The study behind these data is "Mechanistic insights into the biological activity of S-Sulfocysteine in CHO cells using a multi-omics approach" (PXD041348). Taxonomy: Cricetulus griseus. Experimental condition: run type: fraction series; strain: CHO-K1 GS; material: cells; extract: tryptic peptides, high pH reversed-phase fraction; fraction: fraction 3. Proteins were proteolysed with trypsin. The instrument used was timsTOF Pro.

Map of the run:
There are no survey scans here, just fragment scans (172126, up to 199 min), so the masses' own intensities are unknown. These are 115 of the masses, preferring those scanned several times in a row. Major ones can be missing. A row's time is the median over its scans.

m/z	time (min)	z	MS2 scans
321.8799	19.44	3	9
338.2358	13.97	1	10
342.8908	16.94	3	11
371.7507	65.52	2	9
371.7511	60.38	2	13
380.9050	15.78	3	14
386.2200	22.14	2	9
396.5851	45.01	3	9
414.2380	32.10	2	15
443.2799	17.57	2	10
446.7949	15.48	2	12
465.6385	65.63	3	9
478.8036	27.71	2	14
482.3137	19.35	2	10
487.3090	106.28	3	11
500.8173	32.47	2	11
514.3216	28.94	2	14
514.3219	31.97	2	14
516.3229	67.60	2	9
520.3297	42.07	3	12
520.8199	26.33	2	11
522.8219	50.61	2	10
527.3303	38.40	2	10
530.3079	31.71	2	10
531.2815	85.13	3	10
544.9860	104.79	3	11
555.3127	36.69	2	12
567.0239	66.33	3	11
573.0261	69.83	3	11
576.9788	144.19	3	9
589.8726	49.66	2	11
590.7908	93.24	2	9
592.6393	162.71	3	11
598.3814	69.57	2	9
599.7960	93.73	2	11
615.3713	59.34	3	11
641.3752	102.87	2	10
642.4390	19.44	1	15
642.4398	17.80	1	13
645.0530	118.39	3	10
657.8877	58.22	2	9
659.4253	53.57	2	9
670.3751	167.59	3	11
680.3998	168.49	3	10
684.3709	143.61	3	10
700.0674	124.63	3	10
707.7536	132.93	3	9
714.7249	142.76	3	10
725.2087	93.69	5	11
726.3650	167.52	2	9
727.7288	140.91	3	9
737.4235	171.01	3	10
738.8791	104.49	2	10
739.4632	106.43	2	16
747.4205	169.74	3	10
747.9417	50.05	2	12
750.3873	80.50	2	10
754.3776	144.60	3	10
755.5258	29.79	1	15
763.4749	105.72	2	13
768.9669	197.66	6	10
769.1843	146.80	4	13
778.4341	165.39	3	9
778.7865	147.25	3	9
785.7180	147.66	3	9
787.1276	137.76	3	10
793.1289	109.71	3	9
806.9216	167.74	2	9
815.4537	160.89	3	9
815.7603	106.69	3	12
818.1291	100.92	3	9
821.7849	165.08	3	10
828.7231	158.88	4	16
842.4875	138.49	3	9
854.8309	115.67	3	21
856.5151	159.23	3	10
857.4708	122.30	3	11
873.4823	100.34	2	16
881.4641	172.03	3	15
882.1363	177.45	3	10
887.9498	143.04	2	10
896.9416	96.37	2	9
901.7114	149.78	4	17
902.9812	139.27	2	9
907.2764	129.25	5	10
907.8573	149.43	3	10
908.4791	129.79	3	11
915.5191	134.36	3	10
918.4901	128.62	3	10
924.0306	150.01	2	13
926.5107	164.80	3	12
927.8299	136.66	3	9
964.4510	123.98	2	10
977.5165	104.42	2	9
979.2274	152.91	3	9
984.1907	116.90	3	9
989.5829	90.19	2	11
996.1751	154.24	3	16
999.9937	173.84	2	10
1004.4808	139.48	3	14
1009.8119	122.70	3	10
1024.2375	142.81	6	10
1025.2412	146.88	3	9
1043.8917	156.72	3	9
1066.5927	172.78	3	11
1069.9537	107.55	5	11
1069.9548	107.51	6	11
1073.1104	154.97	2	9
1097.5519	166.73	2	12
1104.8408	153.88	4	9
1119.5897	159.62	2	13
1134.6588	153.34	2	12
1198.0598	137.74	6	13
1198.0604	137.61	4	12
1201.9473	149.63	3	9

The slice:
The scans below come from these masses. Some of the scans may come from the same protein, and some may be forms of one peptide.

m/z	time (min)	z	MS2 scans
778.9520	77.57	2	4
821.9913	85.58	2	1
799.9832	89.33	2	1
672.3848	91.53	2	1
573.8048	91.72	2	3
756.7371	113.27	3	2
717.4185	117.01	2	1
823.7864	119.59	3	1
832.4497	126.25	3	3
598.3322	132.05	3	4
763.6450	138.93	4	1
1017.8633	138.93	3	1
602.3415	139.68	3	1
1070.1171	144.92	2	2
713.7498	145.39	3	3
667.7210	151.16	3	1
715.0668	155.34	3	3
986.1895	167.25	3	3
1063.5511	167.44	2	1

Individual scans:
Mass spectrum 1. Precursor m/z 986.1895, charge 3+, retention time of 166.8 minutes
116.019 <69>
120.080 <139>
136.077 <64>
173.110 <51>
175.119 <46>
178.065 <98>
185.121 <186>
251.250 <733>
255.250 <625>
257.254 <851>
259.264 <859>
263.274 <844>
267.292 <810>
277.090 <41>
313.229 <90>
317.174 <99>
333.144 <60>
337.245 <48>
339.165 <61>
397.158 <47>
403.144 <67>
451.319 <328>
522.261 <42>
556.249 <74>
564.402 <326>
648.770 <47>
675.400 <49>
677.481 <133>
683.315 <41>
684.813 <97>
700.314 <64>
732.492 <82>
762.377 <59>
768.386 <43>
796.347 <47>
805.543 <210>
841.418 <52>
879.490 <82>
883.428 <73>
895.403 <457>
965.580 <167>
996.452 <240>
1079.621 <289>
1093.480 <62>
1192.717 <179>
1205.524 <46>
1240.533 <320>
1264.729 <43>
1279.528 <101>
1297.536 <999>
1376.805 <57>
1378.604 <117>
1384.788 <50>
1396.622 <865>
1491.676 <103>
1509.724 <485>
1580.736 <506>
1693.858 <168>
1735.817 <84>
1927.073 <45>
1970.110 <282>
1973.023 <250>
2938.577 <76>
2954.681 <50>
Peak assignments: {"451.319": "y1 +K[TMTpro]", "564.402": "y2 +L", "677.481": "y3 +L", "805.543": "y4 +Q", "965.580": "y5 +C[Carbamidomethyl]", "1079.621": "y6 +N", "1192.717": "y7 +L", "1376.805": "y9 +LA", "522.261": "b2 +[TMTpro]-GC[Carbamidomethyl]", "796.347": "b4 +C[Carbamidomethyl]N", "895.403": "b5 +V", "996.452": "b6 +T", "1240.533": "b8 +DE", "1297.536": "b9 +G", "1396.622": "b10 +V", "1509.724": "b11 +L", "1580.736": "b12 +A", "1093.480": "b7-18", "1279.528": "b9-18", "1378.604": "b10-18", "1491.676": "b11-18", "403.144": "int. TDEG"}
Hits: {"[TMTpro]-GC[Carbamidomethyl]C[Carbamidomethyl]NVTDEGVLALALNC[Carbamidomethyl]QLLK[TMTpro]": "99%"}

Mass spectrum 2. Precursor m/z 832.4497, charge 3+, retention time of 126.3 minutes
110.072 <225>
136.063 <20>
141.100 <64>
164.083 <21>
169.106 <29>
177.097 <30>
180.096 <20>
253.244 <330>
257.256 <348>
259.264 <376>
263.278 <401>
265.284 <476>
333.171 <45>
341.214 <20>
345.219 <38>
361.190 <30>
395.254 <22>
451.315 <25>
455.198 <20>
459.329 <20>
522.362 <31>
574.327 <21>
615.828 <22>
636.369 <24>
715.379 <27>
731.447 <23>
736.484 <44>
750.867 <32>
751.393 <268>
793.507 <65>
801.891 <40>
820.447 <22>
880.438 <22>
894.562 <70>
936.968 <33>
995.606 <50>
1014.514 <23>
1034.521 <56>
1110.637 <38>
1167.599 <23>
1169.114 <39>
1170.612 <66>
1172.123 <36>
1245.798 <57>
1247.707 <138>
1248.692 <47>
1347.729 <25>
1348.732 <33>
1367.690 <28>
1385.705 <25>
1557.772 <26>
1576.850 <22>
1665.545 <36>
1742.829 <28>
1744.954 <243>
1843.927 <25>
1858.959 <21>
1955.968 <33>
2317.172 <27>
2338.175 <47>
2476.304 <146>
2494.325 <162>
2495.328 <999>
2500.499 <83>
Peak assignments: {"451.315": "y1 +K[TMTpro]", "522.362": "y2 +A", "736.484": "y4 +LT", "793.507": "y5 +G", "894.562": "y6 +T", "995.606": "y7 +T", "1110.637": "y8 +D", "1247.707": "y9 +H", "1348.732": "y10 +T", "1576.850": "y12 +DL", "1744.954": "y14 +PA", "636.369": "b3 +[TMTpro]-MSL", "751.393": "b4 +D", "1034.521": "b7 +PAD", "1385.705": "b10 +LTH", "750.867": "b11(2+) +D", "880.438": "b14(2+) +TTG", "936.968": "b15(2+) +L", "615.828": "y9-17(2+)", "1367.690": "b10-18", "1955.968": "b16-18", "2495.328": "p", "110.072": "imm. H"}
Hits: {"[TMTpro]-MSLDPADLTHDTTGLTAK[TMTpro]": "99%"}

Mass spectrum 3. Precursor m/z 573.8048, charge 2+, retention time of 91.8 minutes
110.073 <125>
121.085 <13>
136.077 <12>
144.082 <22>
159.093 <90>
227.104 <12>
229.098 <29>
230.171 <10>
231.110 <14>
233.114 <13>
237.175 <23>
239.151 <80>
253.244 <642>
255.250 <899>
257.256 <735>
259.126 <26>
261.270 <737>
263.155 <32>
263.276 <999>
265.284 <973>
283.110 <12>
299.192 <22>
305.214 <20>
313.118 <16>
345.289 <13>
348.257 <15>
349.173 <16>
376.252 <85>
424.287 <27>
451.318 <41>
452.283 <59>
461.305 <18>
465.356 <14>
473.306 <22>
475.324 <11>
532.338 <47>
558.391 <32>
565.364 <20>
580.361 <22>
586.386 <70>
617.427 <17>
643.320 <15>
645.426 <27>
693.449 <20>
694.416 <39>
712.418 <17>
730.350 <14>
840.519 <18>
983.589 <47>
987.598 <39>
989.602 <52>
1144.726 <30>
Peak assignments: no assignments
Hits: not identified

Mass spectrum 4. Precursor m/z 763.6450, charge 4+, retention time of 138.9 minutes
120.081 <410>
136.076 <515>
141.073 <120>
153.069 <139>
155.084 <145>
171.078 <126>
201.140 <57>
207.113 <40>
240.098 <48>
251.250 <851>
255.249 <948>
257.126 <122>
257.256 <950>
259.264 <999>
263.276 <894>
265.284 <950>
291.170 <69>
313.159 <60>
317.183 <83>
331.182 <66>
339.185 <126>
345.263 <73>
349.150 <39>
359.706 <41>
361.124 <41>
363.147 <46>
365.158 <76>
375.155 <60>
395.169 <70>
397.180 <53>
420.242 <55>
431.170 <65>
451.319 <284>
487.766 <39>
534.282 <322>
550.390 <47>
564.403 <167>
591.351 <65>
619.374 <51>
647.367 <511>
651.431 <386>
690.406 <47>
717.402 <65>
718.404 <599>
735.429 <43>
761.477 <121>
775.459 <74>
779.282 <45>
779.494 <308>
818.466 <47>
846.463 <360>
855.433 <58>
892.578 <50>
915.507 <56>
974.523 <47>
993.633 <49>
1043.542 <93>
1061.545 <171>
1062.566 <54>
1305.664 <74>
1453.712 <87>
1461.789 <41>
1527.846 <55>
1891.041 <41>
Peak assignments: {"451.319": "y1 +K[TMTpro]", "564.403": "y2 +L", "651.431": "y3 +S", "779.494": "y4 +Q", "892.578": "y5 +I", "993.633": "y6 +T", "420.242": "b1 +[TMTpro]-D", "534.282": "b2 +N", "647.367": "b3 +L", "718.404": "b4 +A", "846.463": "b5 +Q", "974.523": "b6 +Q", "1061.545": "b7 +S", "1453.712": "b10 +FNM", "761.477": "y4-18", "1043.542": "b7-18", "619.374": "a3", "690.406": "a4", "818.466": "a5", "349.150": "int. SFN", "120.081": "imm. F", "136.076": "imm. Y"}
Hits: {"[TMTpro]-DNLAQQSFNMEQANYTIQSLK[TMTpro]": "99%"}

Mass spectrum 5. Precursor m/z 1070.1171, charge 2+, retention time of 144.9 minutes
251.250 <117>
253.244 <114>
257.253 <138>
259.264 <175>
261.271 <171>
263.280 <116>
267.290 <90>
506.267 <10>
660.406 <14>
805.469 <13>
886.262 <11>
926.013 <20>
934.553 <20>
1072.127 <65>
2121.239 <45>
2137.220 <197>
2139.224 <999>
Peak assignments: {"2139.224": "p"}
Hits: {"[TMTpro]-DLEPVLSVGVFNNK[TMTpro]": "60%"}

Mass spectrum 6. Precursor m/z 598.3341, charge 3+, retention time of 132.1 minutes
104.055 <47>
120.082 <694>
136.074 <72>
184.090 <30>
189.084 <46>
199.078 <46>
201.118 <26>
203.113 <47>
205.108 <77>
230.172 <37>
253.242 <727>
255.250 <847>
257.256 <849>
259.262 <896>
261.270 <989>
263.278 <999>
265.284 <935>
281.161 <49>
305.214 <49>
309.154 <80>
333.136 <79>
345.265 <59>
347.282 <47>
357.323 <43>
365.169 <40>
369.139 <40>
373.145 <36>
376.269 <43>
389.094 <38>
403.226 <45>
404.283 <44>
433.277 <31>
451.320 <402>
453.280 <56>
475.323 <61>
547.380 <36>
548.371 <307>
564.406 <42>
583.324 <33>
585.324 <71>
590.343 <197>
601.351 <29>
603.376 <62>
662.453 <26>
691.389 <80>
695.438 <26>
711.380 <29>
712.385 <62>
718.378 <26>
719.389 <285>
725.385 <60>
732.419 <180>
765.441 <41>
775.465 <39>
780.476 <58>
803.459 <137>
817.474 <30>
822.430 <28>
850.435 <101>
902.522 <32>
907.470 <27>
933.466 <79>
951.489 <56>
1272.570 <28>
Peak assignments: {"451.320": "y1 +K[TMTpro]", "548.371": "y2 +P", "695.438": "y3 +F", "404.283": "b1 +[TMTpro]-V", "475.323": "b2 +A", "590.343": "b3 +D", "719.389": "b4 +E", "850.435": "b5 +M", "951.489": "b6 +T", "933.466": "b6-18", "822.430": "a5", "104.055": "imm. M", "120.082": "imm. F", "305.214": "tag ion"}
Hits: {"[TMTpro]-VADEMTFFPK[TMTpro]": "99%"}

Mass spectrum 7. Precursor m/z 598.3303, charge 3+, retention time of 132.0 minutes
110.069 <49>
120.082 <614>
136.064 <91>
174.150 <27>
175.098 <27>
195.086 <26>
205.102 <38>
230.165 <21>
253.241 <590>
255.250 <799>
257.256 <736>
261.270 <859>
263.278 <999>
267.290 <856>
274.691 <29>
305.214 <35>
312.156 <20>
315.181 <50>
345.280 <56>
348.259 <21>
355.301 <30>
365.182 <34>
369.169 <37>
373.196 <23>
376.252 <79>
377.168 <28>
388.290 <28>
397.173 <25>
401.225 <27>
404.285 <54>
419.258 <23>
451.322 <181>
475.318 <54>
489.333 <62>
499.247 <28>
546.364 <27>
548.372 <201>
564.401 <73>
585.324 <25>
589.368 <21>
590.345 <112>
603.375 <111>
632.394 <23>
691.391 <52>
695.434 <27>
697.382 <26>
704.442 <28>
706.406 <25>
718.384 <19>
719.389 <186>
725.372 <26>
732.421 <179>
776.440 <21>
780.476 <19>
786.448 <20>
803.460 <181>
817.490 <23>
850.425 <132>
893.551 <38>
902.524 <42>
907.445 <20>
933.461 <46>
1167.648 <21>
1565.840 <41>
The same precursor as scan 6 and at about the same time. The peaks in common include that scan's b1, b2, b3, b4, b5, y1, y2 and y3.
Peak assignments: {"451.322": "y1 +K[TMTpro]", "548.372": "y2 +P", "274.691": "y2(2+)", "695.434": "y3 +F", "404.285": "b1 +[TMTpro]-V", "475.318": "b2 +A", "590.345": "b3 +D", "719.389": "b4 +E", "850.425": "b5 +M", "933.461": "b6-18", "691.391": "a4", "120.082": "imm. F", "305.214": "tag ion"}
Hits: {"[TMTpro]-VADEMTFFPK[TMTpro]": "99%"}

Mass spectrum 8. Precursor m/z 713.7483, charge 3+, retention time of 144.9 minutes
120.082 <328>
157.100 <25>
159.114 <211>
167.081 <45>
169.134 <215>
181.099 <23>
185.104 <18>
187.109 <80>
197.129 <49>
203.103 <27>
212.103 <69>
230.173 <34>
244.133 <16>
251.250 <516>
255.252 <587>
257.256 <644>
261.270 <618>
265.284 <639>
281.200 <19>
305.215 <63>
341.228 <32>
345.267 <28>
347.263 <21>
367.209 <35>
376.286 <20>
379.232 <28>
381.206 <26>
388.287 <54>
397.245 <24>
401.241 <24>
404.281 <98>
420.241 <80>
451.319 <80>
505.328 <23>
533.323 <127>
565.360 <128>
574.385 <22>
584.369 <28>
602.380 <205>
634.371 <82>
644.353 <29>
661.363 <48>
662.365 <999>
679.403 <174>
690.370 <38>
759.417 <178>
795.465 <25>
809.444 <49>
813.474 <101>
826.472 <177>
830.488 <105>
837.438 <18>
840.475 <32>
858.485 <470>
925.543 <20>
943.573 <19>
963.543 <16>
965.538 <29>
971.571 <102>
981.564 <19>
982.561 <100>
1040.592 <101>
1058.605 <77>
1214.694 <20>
Peak assignments: {"451.319": "y1 +K[TMTpro]", "565.360": "y2 +N", "679.403": "y3 +N", "826.472": "y4 +F", "925.543": "y5 +V", "982.561": "y6 +G", "420.241": "b1 +[TMTpro]-D", "533.323": "b2 +L", "662.365": "b3 +E", "759.417": "b4 +P", "858.485": "b5 +V", "971.571": "b6 +L", "1058.605": "b7 +S", "1214.694": "b9 +VG", "809.444": "y4-17", "965.538": "y6-17", "644.353": "b3-18", "840.475": "b5-18", "1040.592": "b7-18", "505.328": "a2", "634.371": "a3", "830.488": "a5", "943.573": "a6", "159.114": "int. SV-28", "169.134": "int. PV-28", "187.109": "int. SV", "197.129": "int. PV", "397.245": "int. PVLS", "120.082": "imm. F", "305.215": "tag ion"}
Hits: {"[TMTpro]-DLEPVLSVGVFNNK[TMTpro]": "99%"}

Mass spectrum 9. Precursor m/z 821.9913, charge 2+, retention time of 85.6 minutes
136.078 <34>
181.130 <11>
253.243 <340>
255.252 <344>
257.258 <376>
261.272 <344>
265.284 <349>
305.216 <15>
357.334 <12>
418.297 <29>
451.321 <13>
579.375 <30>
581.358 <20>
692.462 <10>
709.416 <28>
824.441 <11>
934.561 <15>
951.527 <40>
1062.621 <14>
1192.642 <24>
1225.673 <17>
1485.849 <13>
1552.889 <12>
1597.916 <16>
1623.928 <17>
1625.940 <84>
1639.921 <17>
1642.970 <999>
Peak assignments: {"451.321": "y1 +K[TMTpro]", "579.375": "y2 +Q", "692.462": "y3 +L", "934.561": "y5 +NQ", "1062.621": "y6 +Q", "1225.673": "y7 +Y", "418.297": "b1 +[TMTpro]-L", "581.358": "b2 +Y", "709.416": "b3 +Q", "951.527": "b5 +NQ", "1192.642": "b7 +LQ", "1642.970": "p", "136.078": "imm. Y", "305.216": "tag ion"}
Hits: {"[TMTpro]-LYQNQLQK[TMTpro]": "90%"}

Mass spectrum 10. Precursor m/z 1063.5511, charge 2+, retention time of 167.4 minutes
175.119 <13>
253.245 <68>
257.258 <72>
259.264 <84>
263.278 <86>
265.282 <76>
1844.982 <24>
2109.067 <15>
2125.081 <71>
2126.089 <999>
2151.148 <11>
Peak assignments: {"175.119": "y1 +R", "2126.089": "p"}
Hits: {"[TMTpro]-SC[Carbamidomethyl]EVLFNPFDDIIPR": "60%"}

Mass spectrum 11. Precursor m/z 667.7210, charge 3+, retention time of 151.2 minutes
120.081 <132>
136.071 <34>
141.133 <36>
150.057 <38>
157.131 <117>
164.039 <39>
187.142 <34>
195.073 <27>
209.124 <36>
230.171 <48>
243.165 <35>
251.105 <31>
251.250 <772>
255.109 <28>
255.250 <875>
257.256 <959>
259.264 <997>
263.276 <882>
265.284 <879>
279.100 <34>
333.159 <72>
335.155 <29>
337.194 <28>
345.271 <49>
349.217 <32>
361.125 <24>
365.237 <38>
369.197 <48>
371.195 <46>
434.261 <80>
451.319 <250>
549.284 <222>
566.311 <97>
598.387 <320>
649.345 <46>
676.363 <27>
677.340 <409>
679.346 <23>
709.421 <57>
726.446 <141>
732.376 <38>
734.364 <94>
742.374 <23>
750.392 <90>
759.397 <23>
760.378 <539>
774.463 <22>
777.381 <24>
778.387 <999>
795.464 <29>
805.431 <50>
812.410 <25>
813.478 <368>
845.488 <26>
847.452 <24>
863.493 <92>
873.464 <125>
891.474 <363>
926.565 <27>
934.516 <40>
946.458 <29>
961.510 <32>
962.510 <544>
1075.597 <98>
Peak assignments: {"451.319": "y1 +K[TMTpro]", "598.387": "y2 +F", "726.446": "y3 +Q", "813.478": "y4 +S", "926.565": "y5 +L", "434.261": "b1 +[TMTpro]-E", "549.284": "b2 +D", "677.340": "b3 +Q", "778.387": "b4 +T", "891.474": "b5 +L", "962.510": "b6 +A", "1075.597": "b7 +L", "709.421": "y3-17", "795.464": "y4-18", "760.378": "b4-18", "873.464": "b5-18", "649.345": "a3", "750.392": "a4", "934.516": "a6", "120.081": "imm. F"}
Hits: {"[TMTpro]-EDQTLALLSQFK[TMTpro]": "99%"}

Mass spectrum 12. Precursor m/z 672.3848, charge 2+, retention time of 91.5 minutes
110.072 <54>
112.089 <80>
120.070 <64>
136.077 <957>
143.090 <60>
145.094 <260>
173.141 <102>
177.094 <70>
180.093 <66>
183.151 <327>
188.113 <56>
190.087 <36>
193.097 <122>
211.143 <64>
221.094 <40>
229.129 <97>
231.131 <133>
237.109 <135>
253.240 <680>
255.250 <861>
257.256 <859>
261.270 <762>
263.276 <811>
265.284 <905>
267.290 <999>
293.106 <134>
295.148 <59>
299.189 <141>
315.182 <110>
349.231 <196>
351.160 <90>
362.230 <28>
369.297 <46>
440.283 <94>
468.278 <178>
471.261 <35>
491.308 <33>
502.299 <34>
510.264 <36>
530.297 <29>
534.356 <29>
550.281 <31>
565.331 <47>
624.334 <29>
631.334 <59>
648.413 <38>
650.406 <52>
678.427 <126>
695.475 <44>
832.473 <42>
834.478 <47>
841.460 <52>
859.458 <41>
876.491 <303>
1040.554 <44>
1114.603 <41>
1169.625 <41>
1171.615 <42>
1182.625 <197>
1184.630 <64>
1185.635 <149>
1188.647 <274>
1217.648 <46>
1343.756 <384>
Peak assignments: {"510.264": "y4", "876.491": "y8", "468.278": "b1 +[TMTpro]-Y", "565.331": "b2 +P", "678.427": "b3 +I", "229.129": "y2-17", "859.458": "y8-17", "440.283": "a1", "1343.756": "p", "136.077": "imm. Y"}
Hits: {"[TMTpro]-YPIVGYTAR": "95%"}

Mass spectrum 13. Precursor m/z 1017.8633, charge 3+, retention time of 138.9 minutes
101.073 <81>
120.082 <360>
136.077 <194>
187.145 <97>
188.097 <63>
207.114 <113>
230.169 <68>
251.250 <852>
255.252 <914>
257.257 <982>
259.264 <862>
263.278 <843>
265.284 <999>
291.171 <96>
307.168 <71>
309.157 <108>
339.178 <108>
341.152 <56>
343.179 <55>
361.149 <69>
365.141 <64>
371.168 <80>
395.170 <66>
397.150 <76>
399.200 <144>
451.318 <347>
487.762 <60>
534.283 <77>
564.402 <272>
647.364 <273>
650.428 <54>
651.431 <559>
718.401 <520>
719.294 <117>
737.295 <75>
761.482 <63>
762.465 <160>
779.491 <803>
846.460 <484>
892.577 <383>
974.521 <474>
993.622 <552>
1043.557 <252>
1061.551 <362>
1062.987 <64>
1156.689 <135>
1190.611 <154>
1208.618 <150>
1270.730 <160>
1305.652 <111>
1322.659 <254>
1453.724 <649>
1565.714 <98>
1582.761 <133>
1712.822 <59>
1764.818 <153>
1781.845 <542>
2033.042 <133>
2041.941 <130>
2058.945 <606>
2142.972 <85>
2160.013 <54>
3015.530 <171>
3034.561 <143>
The same neutral mass as scan 4, at another charge and at about the same time. Recurring here: that scan's b6, b7, y1, y2, y3, y4, y5 and y6.
Peak assignments: {"451.318": "y1 +K[TMTpro]", "564.402": "y2 +L", "651.431": "y3 +S", "779.491": "y4 +Q", "892.577": "y5 +I", "993.622": "y6 +T", "1156.689": "y7 +Y", "1270.730": "y8 +N", "534.283": "b2 +[TMTpro]-DN", "647.364": "b3 +L", "718.401": "b4 +A", "846.460": "b5 +Q", "974.521": "b6 +Q", "1061.551": "b7 +S", "1208.618": "b8 +F", "1322.659": "b9 +N", "1781.845": "b13", "2058.945": "b15 +NY", "2160.013": "b16 +T", "761.482": "y4-18", "762.465": "y4-17", "1190.611": "b8-18", "1565.714": "b11-17", "1764.818": "b13-17", "2142.972": "b16-17", "120.082": "imm. F", "136.077": "imm. Y"}
Hits: {"[TMTpro]-DNLAQQSFNMEQANYTIQSLK[TMTpro]": "99%"}

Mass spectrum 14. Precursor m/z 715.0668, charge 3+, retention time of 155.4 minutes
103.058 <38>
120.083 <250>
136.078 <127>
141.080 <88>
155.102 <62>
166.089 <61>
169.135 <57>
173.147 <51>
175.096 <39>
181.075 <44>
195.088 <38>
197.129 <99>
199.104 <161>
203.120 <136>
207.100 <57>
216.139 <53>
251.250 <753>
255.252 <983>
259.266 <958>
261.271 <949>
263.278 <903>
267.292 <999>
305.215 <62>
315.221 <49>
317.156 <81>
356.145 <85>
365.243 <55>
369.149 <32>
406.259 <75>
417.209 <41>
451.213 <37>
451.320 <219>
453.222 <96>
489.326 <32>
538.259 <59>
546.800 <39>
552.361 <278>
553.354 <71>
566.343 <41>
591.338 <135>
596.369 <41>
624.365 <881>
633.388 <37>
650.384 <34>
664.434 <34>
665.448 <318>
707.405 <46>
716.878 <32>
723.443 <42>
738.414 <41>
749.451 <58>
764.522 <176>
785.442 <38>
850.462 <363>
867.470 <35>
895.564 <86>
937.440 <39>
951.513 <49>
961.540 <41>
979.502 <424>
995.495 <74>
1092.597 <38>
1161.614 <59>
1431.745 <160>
Peak assignments: {"451.320": "y1 +K[TMTpro]", "566.343": "y2 +D", "591.338": "b3 +[TMTpro]-SAQ", "738.414": "b4 +F", "995.495": "b6 +QE", "867.470": "y12-18(2+)", "120.083": "imm. F", "305.215": "tag ion"}
Hits: {"[TMTpro]-SAQFQELLQDLDK[TMTpro]": "60%"}
Probable co-eluting peptide: [TMTpro]-TFAPEEISAMVLTK[TMTpro] (3+), giving y2 552.361, b3 624.365, y3 665.448, b5 850.462, b6 979.502

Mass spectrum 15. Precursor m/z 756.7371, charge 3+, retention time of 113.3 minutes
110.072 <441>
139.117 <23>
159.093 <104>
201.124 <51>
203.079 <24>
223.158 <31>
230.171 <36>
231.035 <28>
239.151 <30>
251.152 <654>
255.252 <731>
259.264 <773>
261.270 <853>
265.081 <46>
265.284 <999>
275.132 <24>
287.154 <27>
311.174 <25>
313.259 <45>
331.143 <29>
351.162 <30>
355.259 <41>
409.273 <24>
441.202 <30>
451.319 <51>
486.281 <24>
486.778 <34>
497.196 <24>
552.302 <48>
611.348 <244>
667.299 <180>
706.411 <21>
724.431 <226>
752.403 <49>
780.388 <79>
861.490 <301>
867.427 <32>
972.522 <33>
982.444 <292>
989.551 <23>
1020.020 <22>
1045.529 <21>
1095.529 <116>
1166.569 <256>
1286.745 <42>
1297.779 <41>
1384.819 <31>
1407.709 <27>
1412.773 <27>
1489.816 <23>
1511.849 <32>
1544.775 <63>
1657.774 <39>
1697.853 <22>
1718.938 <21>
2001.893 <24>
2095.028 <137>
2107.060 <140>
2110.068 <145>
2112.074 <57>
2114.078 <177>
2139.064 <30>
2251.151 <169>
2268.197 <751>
Peak assignments: {"451.319": "y1 +K[TMTpro]", "611.348": "y2 +C[Carbamidomethyl]", "724.431": "y3 +L", "861.490": "y4 +H", "989.551": "y5 +Q", "1286.745": "y8 +LAL", "667.299": "b3 +[TMTpro]-SC[Carbamidomethyl]D", "780.388": "b4 +I", "867.427": "b5 +S", "982.444": "b6 +D", "1095.529": "b7 +L", "1166.569": "b8 +A", "1407.709": "b10 +LQ", "1544.775": "b11 +H", "972.522": "y5-17", "2268.197": "p", "110.072": "imm. H"}
Hits: {"[TMTpro]-SC[Carbamidomethyl]DISDLALQHLC[Carbamidomethyl]K[TMTpro]": "99%"}

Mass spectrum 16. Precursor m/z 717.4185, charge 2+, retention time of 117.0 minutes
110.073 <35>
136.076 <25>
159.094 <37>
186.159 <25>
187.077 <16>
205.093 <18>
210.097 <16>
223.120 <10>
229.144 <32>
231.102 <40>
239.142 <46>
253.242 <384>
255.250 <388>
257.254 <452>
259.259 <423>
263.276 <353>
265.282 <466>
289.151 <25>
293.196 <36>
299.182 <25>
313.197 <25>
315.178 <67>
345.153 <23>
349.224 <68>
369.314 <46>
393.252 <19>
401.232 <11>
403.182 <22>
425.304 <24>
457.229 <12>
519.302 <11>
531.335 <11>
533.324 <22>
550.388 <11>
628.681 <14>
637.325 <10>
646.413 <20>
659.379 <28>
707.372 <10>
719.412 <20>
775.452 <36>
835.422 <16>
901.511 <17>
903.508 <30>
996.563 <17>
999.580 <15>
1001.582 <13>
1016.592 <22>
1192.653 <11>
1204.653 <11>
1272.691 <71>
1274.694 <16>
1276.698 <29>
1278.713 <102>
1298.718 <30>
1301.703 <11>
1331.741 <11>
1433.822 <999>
Peak assignments: {"659.379": "y6", "901.511": "y8 +LE", "533.324": "b2 +[TMTpro]-EV", "646.413": "b3 +L", "775.452": "b4 +E", "903.508": "b5 +Q", "1016.592": "b6 +L", "1433.822": "p"}
Hits: {"[TMTpro]-EVLEQLVGSR": "90%"}

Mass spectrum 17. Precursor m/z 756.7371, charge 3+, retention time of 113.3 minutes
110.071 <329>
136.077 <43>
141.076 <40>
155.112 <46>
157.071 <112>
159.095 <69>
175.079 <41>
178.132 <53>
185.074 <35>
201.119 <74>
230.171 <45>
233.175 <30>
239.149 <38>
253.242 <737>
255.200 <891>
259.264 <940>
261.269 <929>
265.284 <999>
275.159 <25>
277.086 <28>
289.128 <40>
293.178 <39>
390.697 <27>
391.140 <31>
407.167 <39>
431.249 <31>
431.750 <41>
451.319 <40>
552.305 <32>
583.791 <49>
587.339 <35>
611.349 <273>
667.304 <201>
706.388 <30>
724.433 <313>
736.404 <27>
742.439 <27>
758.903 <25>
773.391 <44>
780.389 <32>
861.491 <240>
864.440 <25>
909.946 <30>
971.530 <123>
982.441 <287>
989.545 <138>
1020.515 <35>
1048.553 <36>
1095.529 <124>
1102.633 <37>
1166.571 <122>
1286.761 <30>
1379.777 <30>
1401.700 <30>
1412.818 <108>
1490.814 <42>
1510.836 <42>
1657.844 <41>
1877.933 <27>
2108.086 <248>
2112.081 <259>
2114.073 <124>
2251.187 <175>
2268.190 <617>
The same precursor as scan 15 and at about the same time. The peaks in common include that scan's b7, b8, y1, y2, y3, y4, y5 and y8.
Peak assignments: {"451.319": "y1 +K[TMTpro]", "611.349": "y2 +C[Carbamidomethyl]", "724.433": "y3 +L", "861.491": "y4 +H", "431.249": "y4(2+)", "989.545": "y5 +Q", "1102.633": "y6 +L", "587.339": "y7(2+) +A", "1286.761": "y8 +L", "667.304": "b3 +[TMTpro]-SC[Carbamidomethyl]D", "780.389": "b4 +I", "982.441": "b6 +SD", "1095.529": "b7 +L", "1166.571": "b8 +A", "1657.844": "b12", "736.404": "y10-17(2+)", "2268.190": "p", "110.071": "imm. H"}
Hits: {"[TMTpro]-SC[Carbamidomethyl]DISDLALQHLC[Carbamidomethyl]K[TMTpro]": "99%"}

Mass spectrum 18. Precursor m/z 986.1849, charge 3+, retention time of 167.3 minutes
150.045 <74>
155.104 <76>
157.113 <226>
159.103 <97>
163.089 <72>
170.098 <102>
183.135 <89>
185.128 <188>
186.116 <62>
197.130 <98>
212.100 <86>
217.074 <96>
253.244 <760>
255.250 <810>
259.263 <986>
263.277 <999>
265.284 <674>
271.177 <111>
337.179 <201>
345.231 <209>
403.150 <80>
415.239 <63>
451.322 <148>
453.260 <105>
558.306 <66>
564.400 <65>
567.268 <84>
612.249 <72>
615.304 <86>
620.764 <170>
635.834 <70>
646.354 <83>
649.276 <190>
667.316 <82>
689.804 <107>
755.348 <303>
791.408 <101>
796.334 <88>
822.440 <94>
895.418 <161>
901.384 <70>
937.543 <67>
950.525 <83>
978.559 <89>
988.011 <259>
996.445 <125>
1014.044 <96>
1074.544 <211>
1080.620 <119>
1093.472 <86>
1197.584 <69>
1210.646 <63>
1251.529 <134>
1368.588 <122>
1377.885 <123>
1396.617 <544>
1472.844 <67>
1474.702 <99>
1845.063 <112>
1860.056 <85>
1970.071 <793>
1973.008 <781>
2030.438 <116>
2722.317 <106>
Same precursor as scan 1 and at about the same time. Shared peaks include that scan's b4, b5, b6, b10, y1 and y2.
Peak assignments: {"451.322": "y1 +K[TMTpro]", "564.400": "y2 +L", "796.334": "b4", "895.418": "b5 +V", "996.445": "b6 +T", "1396.617": "b10", "1093.472": "b7-18"}
Hits: {"[TMTpro]-GC[Carbamidomethyl]C[Carbamidomethyl]NVTDEGVLALALNC[Carbamidomethyl]QLLK[TMTpro]": "90%"}

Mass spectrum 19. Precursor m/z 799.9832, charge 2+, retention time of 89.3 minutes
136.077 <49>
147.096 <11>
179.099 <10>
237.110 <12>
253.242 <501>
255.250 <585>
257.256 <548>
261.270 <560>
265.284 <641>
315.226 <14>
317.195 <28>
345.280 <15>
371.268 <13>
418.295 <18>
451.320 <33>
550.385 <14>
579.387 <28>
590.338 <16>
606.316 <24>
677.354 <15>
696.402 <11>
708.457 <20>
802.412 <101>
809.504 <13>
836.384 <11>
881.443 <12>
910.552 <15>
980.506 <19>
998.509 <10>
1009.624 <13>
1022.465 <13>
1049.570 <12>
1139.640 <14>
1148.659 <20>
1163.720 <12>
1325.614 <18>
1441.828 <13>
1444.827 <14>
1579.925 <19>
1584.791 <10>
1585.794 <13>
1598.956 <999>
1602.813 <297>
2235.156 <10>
Peak assignments: {"451.320": "y1 +K[TMTpro]", "550.385": "y2 +V", "708.457": "y4 +SA", "809.504": "y5 +T", "910.552": "y6 +T", "1009.624": "y7 +V", "418.295": "b1 +[TMTpro]-I", "590.338": "b3 +GD", "1049.570": "b8", "1148.659": "b9 +V", "1598.956": "p"}
Hits: {"[TMTpro]-IGDVTTSAVK[TMTpro]": "90%"}

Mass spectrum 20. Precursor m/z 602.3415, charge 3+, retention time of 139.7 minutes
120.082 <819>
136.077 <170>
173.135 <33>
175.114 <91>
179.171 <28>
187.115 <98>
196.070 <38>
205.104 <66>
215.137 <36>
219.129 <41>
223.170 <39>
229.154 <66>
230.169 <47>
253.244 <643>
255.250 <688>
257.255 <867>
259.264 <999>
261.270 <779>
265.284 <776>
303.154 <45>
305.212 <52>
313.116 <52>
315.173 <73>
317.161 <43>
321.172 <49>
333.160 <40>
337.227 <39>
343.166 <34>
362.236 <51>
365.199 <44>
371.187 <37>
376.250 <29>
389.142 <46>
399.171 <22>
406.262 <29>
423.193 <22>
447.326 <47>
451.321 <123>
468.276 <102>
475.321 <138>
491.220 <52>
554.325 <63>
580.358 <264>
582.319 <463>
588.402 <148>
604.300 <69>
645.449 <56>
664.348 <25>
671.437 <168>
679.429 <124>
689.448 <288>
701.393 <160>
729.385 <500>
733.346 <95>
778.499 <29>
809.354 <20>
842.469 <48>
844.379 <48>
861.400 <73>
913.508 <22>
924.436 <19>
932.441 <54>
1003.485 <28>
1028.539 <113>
Peak assignments: {"491.220": "y4", "604.300": "y5 +L", "733.346": "y6 +E", "861.400": "y7 +Q", "932.441": "y8 +A", "1003.485": "y9 +A", "362.236": "b1 +[TMTpro]-G", "475.321": "b2 +L", "588.402": "b3 +I", "689.448": "b4 +T", "844.379": "y7-17", "671.437": "b4-18", "447.326": "a2", "305.212": "tag ion"}
Hits: {"[TMTpro]-GLITIAAQELSDNR": "90%"}
Probable co-eluting peptide: [TMTpro]-YNFIADVVEK[TMTpro] (3+), giving y1 451.321, y2 580.358, b2 582.319, y3 679.429, b3 729.385, y4 778.499, b4 842.469, b5 913.508, b6 1028.539

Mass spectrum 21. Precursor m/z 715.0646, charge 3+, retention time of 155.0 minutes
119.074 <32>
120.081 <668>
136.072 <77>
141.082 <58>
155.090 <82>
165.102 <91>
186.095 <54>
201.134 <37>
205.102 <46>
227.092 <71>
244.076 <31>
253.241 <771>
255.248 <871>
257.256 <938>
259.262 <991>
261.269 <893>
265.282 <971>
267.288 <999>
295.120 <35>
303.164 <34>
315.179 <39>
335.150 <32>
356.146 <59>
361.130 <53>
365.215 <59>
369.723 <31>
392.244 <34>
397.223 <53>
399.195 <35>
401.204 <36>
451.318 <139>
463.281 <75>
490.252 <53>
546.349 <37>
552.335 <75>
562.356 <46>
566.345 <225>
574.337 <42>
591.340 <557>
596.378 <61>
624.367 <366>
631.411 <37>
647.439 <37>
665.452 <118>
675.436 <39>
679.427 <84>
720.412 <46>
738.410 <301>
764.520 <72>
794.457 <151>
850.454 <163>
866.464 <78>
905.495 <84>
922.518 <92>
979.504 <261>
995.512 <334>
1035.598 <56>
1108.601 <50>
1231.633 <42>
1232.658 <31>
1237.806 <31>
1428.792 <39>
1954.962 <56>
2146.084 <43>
Peak assignments: {"451.318": "y1 +K[TMTpro]", "566.345": "y2 +D", "679.427": "y3 +L", "794.457": "y4 +D", "922.518": "y5 +Q", "1035.598": "y6 +L", "392.244": "b1 +[TMTpro]-S", "463.281": "b2 +A", "591.340": "b3 +Q", "738.410": "b4 +F", "866.464": "b5 +Q", "995.512": "b6 +E", "1108.601": "b7 +L", "905.495": "y5-17", "120.081": "imm. F"}
Hits: {"[TMTpro]-SAQFQELLQDLDK[TMTpro]": "99%"}
Probable co-eluting peptide: [TMTpro]-TFAPEEISAMVLTK[TMTpro] (3+), giving b3 624.367, y3 665.452, y4 764.520, b6 979.504

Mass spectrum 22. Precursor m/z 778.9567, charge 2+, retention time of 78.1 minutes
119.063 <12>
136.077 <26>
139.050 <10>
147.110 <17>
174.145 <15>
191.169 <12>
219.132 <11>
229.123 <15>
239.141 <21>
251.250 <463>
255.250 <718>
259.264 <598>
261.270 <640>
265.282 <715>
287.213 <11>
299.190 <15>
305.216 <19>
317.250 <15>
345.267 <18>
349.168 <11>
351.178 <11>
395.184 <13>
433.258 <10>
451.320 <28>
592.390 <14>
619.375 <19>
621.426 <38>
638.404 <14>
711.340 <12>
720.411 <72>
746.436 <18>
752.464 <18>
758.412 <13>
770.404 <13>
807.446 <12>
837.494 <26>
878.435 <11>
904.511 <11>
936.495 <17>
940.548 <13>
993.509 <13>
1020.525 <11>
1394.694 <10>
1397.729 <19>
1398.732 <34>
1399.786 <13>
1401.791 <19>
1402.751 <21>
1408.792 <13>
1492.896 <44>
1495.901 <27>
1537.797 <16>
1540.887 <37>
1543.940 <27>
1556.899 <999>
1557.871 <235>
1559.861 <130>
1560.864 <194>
Peak assignments: {"451.320": "y1 +K[TMTpro]", "621.426": "y3 +GI", "837.494": "y5 +SE", "619.375": "b3 +[TMTpro]-NSI", "720.411": "b4 +T", "807.446": "b5 +S", "936.495": "b6 +E", "993.509": "b7 +G", "1556.899": "p", "305.216": "tag ion"}
Hits: {"[TMTpro]-NSITSEGIK[TMTpro]": "90%"}

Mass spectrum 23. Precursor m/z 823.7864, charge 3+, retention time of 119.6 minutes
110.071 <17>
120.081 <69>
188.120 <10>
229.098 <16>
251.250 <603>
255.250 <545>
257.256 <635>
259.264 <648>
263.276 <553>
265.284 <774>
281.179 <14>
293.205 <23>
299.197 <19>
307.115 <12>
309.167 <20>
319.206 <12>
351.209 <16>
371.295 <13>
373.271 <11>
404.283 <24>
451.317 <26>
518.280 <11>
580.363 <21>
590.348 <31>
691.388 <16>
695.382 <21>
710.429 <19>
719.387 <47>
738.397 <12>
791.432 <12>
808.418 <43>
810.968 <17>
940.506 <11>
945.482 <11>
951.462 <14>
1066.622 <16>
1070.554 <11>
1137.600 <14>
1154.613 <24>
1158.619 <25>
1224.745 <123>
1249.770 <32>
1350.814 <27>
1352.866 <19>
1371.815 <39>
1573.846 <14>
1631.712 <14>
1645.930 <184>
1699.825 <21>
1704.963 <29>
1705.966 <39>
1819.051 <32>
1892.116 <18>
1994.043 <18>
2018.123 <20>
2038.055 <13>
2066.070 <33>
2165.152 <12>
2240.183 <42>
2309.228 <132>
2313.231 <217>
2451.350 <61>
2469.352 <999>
Compared with scan 6, the neutral mass is about 676.36 Da heavier. Recurring here: scan 6's b1, b3, b4 and y1. Shifted by that mass: that scan's y2 to 1224.745 (y5 here), y3 to 1371.815 (y6 here).
Peak assignments: {"451.317": "y1 +K[TMTpro]", "580.363": "y2 +E", "695.382": "y3 +D", "1224.745": "y5 +PK[TMTpro]", "1371.815": "y6 +F", "940.506": "y10(2+)", "2066.070": "y12 +AD", "404.283": "b1 +[TMTpro]-V", "590.348": "b3 +AD", "719.387": "b4 +E", "951.462": "b6 +MT", "691.388": "a4", "2469.352": "p", "120.081": "imm. F"}
Hits: {"[TMTpro]-VADEMTFFPK[TMTpro]DEK[TMTpro]": "90%"}

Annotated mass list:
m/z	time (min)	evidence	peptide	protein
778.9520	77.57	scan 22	[TMTpro]-NSITSEGIK[TMTpro]	Amn1
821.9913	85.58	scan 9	[TMTpro]-LYQNQLQK[TMTpro]	Tor1b
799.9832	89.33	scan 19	[TMTpro]-IGDVTTSAVK[TMTpro]	Ythdf1
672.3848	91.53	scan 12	[TMTpro]-YPIVGYTAR	Nenf
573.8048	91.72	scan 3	unassigned	-
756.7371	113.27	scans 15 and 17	[TMTpro]-SC[Carbamidomethyl]DISDLALQHLC[Carbamidomethyl]K[TMTpro]	Amn1
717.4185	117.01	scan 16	[TMTpro]-EVLEQLVGSR	Amn1
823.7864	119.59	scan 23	[TMTpro]-VADEMTFFPK[TMTpro]DEK[TMTpro]	Tor1b
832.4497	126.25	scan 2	[TMTpro]-MSLDPADLTHDTTGLTAK[TMTpro]	Nenf
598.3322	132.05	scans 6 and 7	[TMTpro]-VADEMTFFPK[TMTpro]	Tor1b
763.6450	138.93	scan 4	[TMTpro]-DNLAQQSFNMEQANYTIQSLK[TMTpro]	Chmp5
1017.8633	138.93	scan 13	[TMTpro]-DNLAQQSFNMEQANYTIQSLK[TMTpro]	Chmp5
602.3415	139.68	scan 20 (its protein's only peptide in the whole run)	[TMTpro]-GLITIAAQELSDNR	Cpne2 (rests on one peptide)
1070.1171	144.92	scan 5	[TMTpro]-DLEPVLSVGVFNNK[TMTpro] (uncertain)	Tor1b, if the peptide is right
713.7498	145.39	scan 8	[TMTpro]-DLEPVLSVGVFNNK[TMTpro]	Tor1b
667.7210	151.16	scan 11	[TMTpro]-EDQTLALLSQFK[TMTpro]	Cwc27
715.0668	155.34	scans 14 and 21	[TMTpro]-SAQFQELLQDLDK[TMTpro]	Gadd45gip1
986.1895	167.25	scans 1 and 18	[TMTpro]-GC[Carbamidomethyl]C[Carbamidomethyl]NVTDEGVLALALNC[Carbamidomethyl]QLLK[TMTpro]	Amn1
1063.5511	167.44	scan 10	[TMTpro]-SC[Carbamidomethyl]EVLFNPFDDIIPR (uncertain)	Cwc27, if the peptide is right

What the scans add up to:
- Scans 1, 15, 16, 17, 18 and 22: 4 peptides of Protein AMN1 homolog (Amn1, A0A9J7GHJ1). These scans cover residues 99-112, 129-137, 153-173 and 268-277 of its 287 residues.
- Scans 2 and 12: 2 peptides of Neudesin (Nenf, A0A8C2QGA4). These scans cover residues 102-119 and 136-144 of its 171 residues.
- Scans 6, 7, 8, 9 and 23: 4 peptides of Torsin (Tor1b, A0A8C2N1C1). These scans cover residues 150-157, 239-252 and 304-316 of its 333 residues. Scan 5 may belong here too.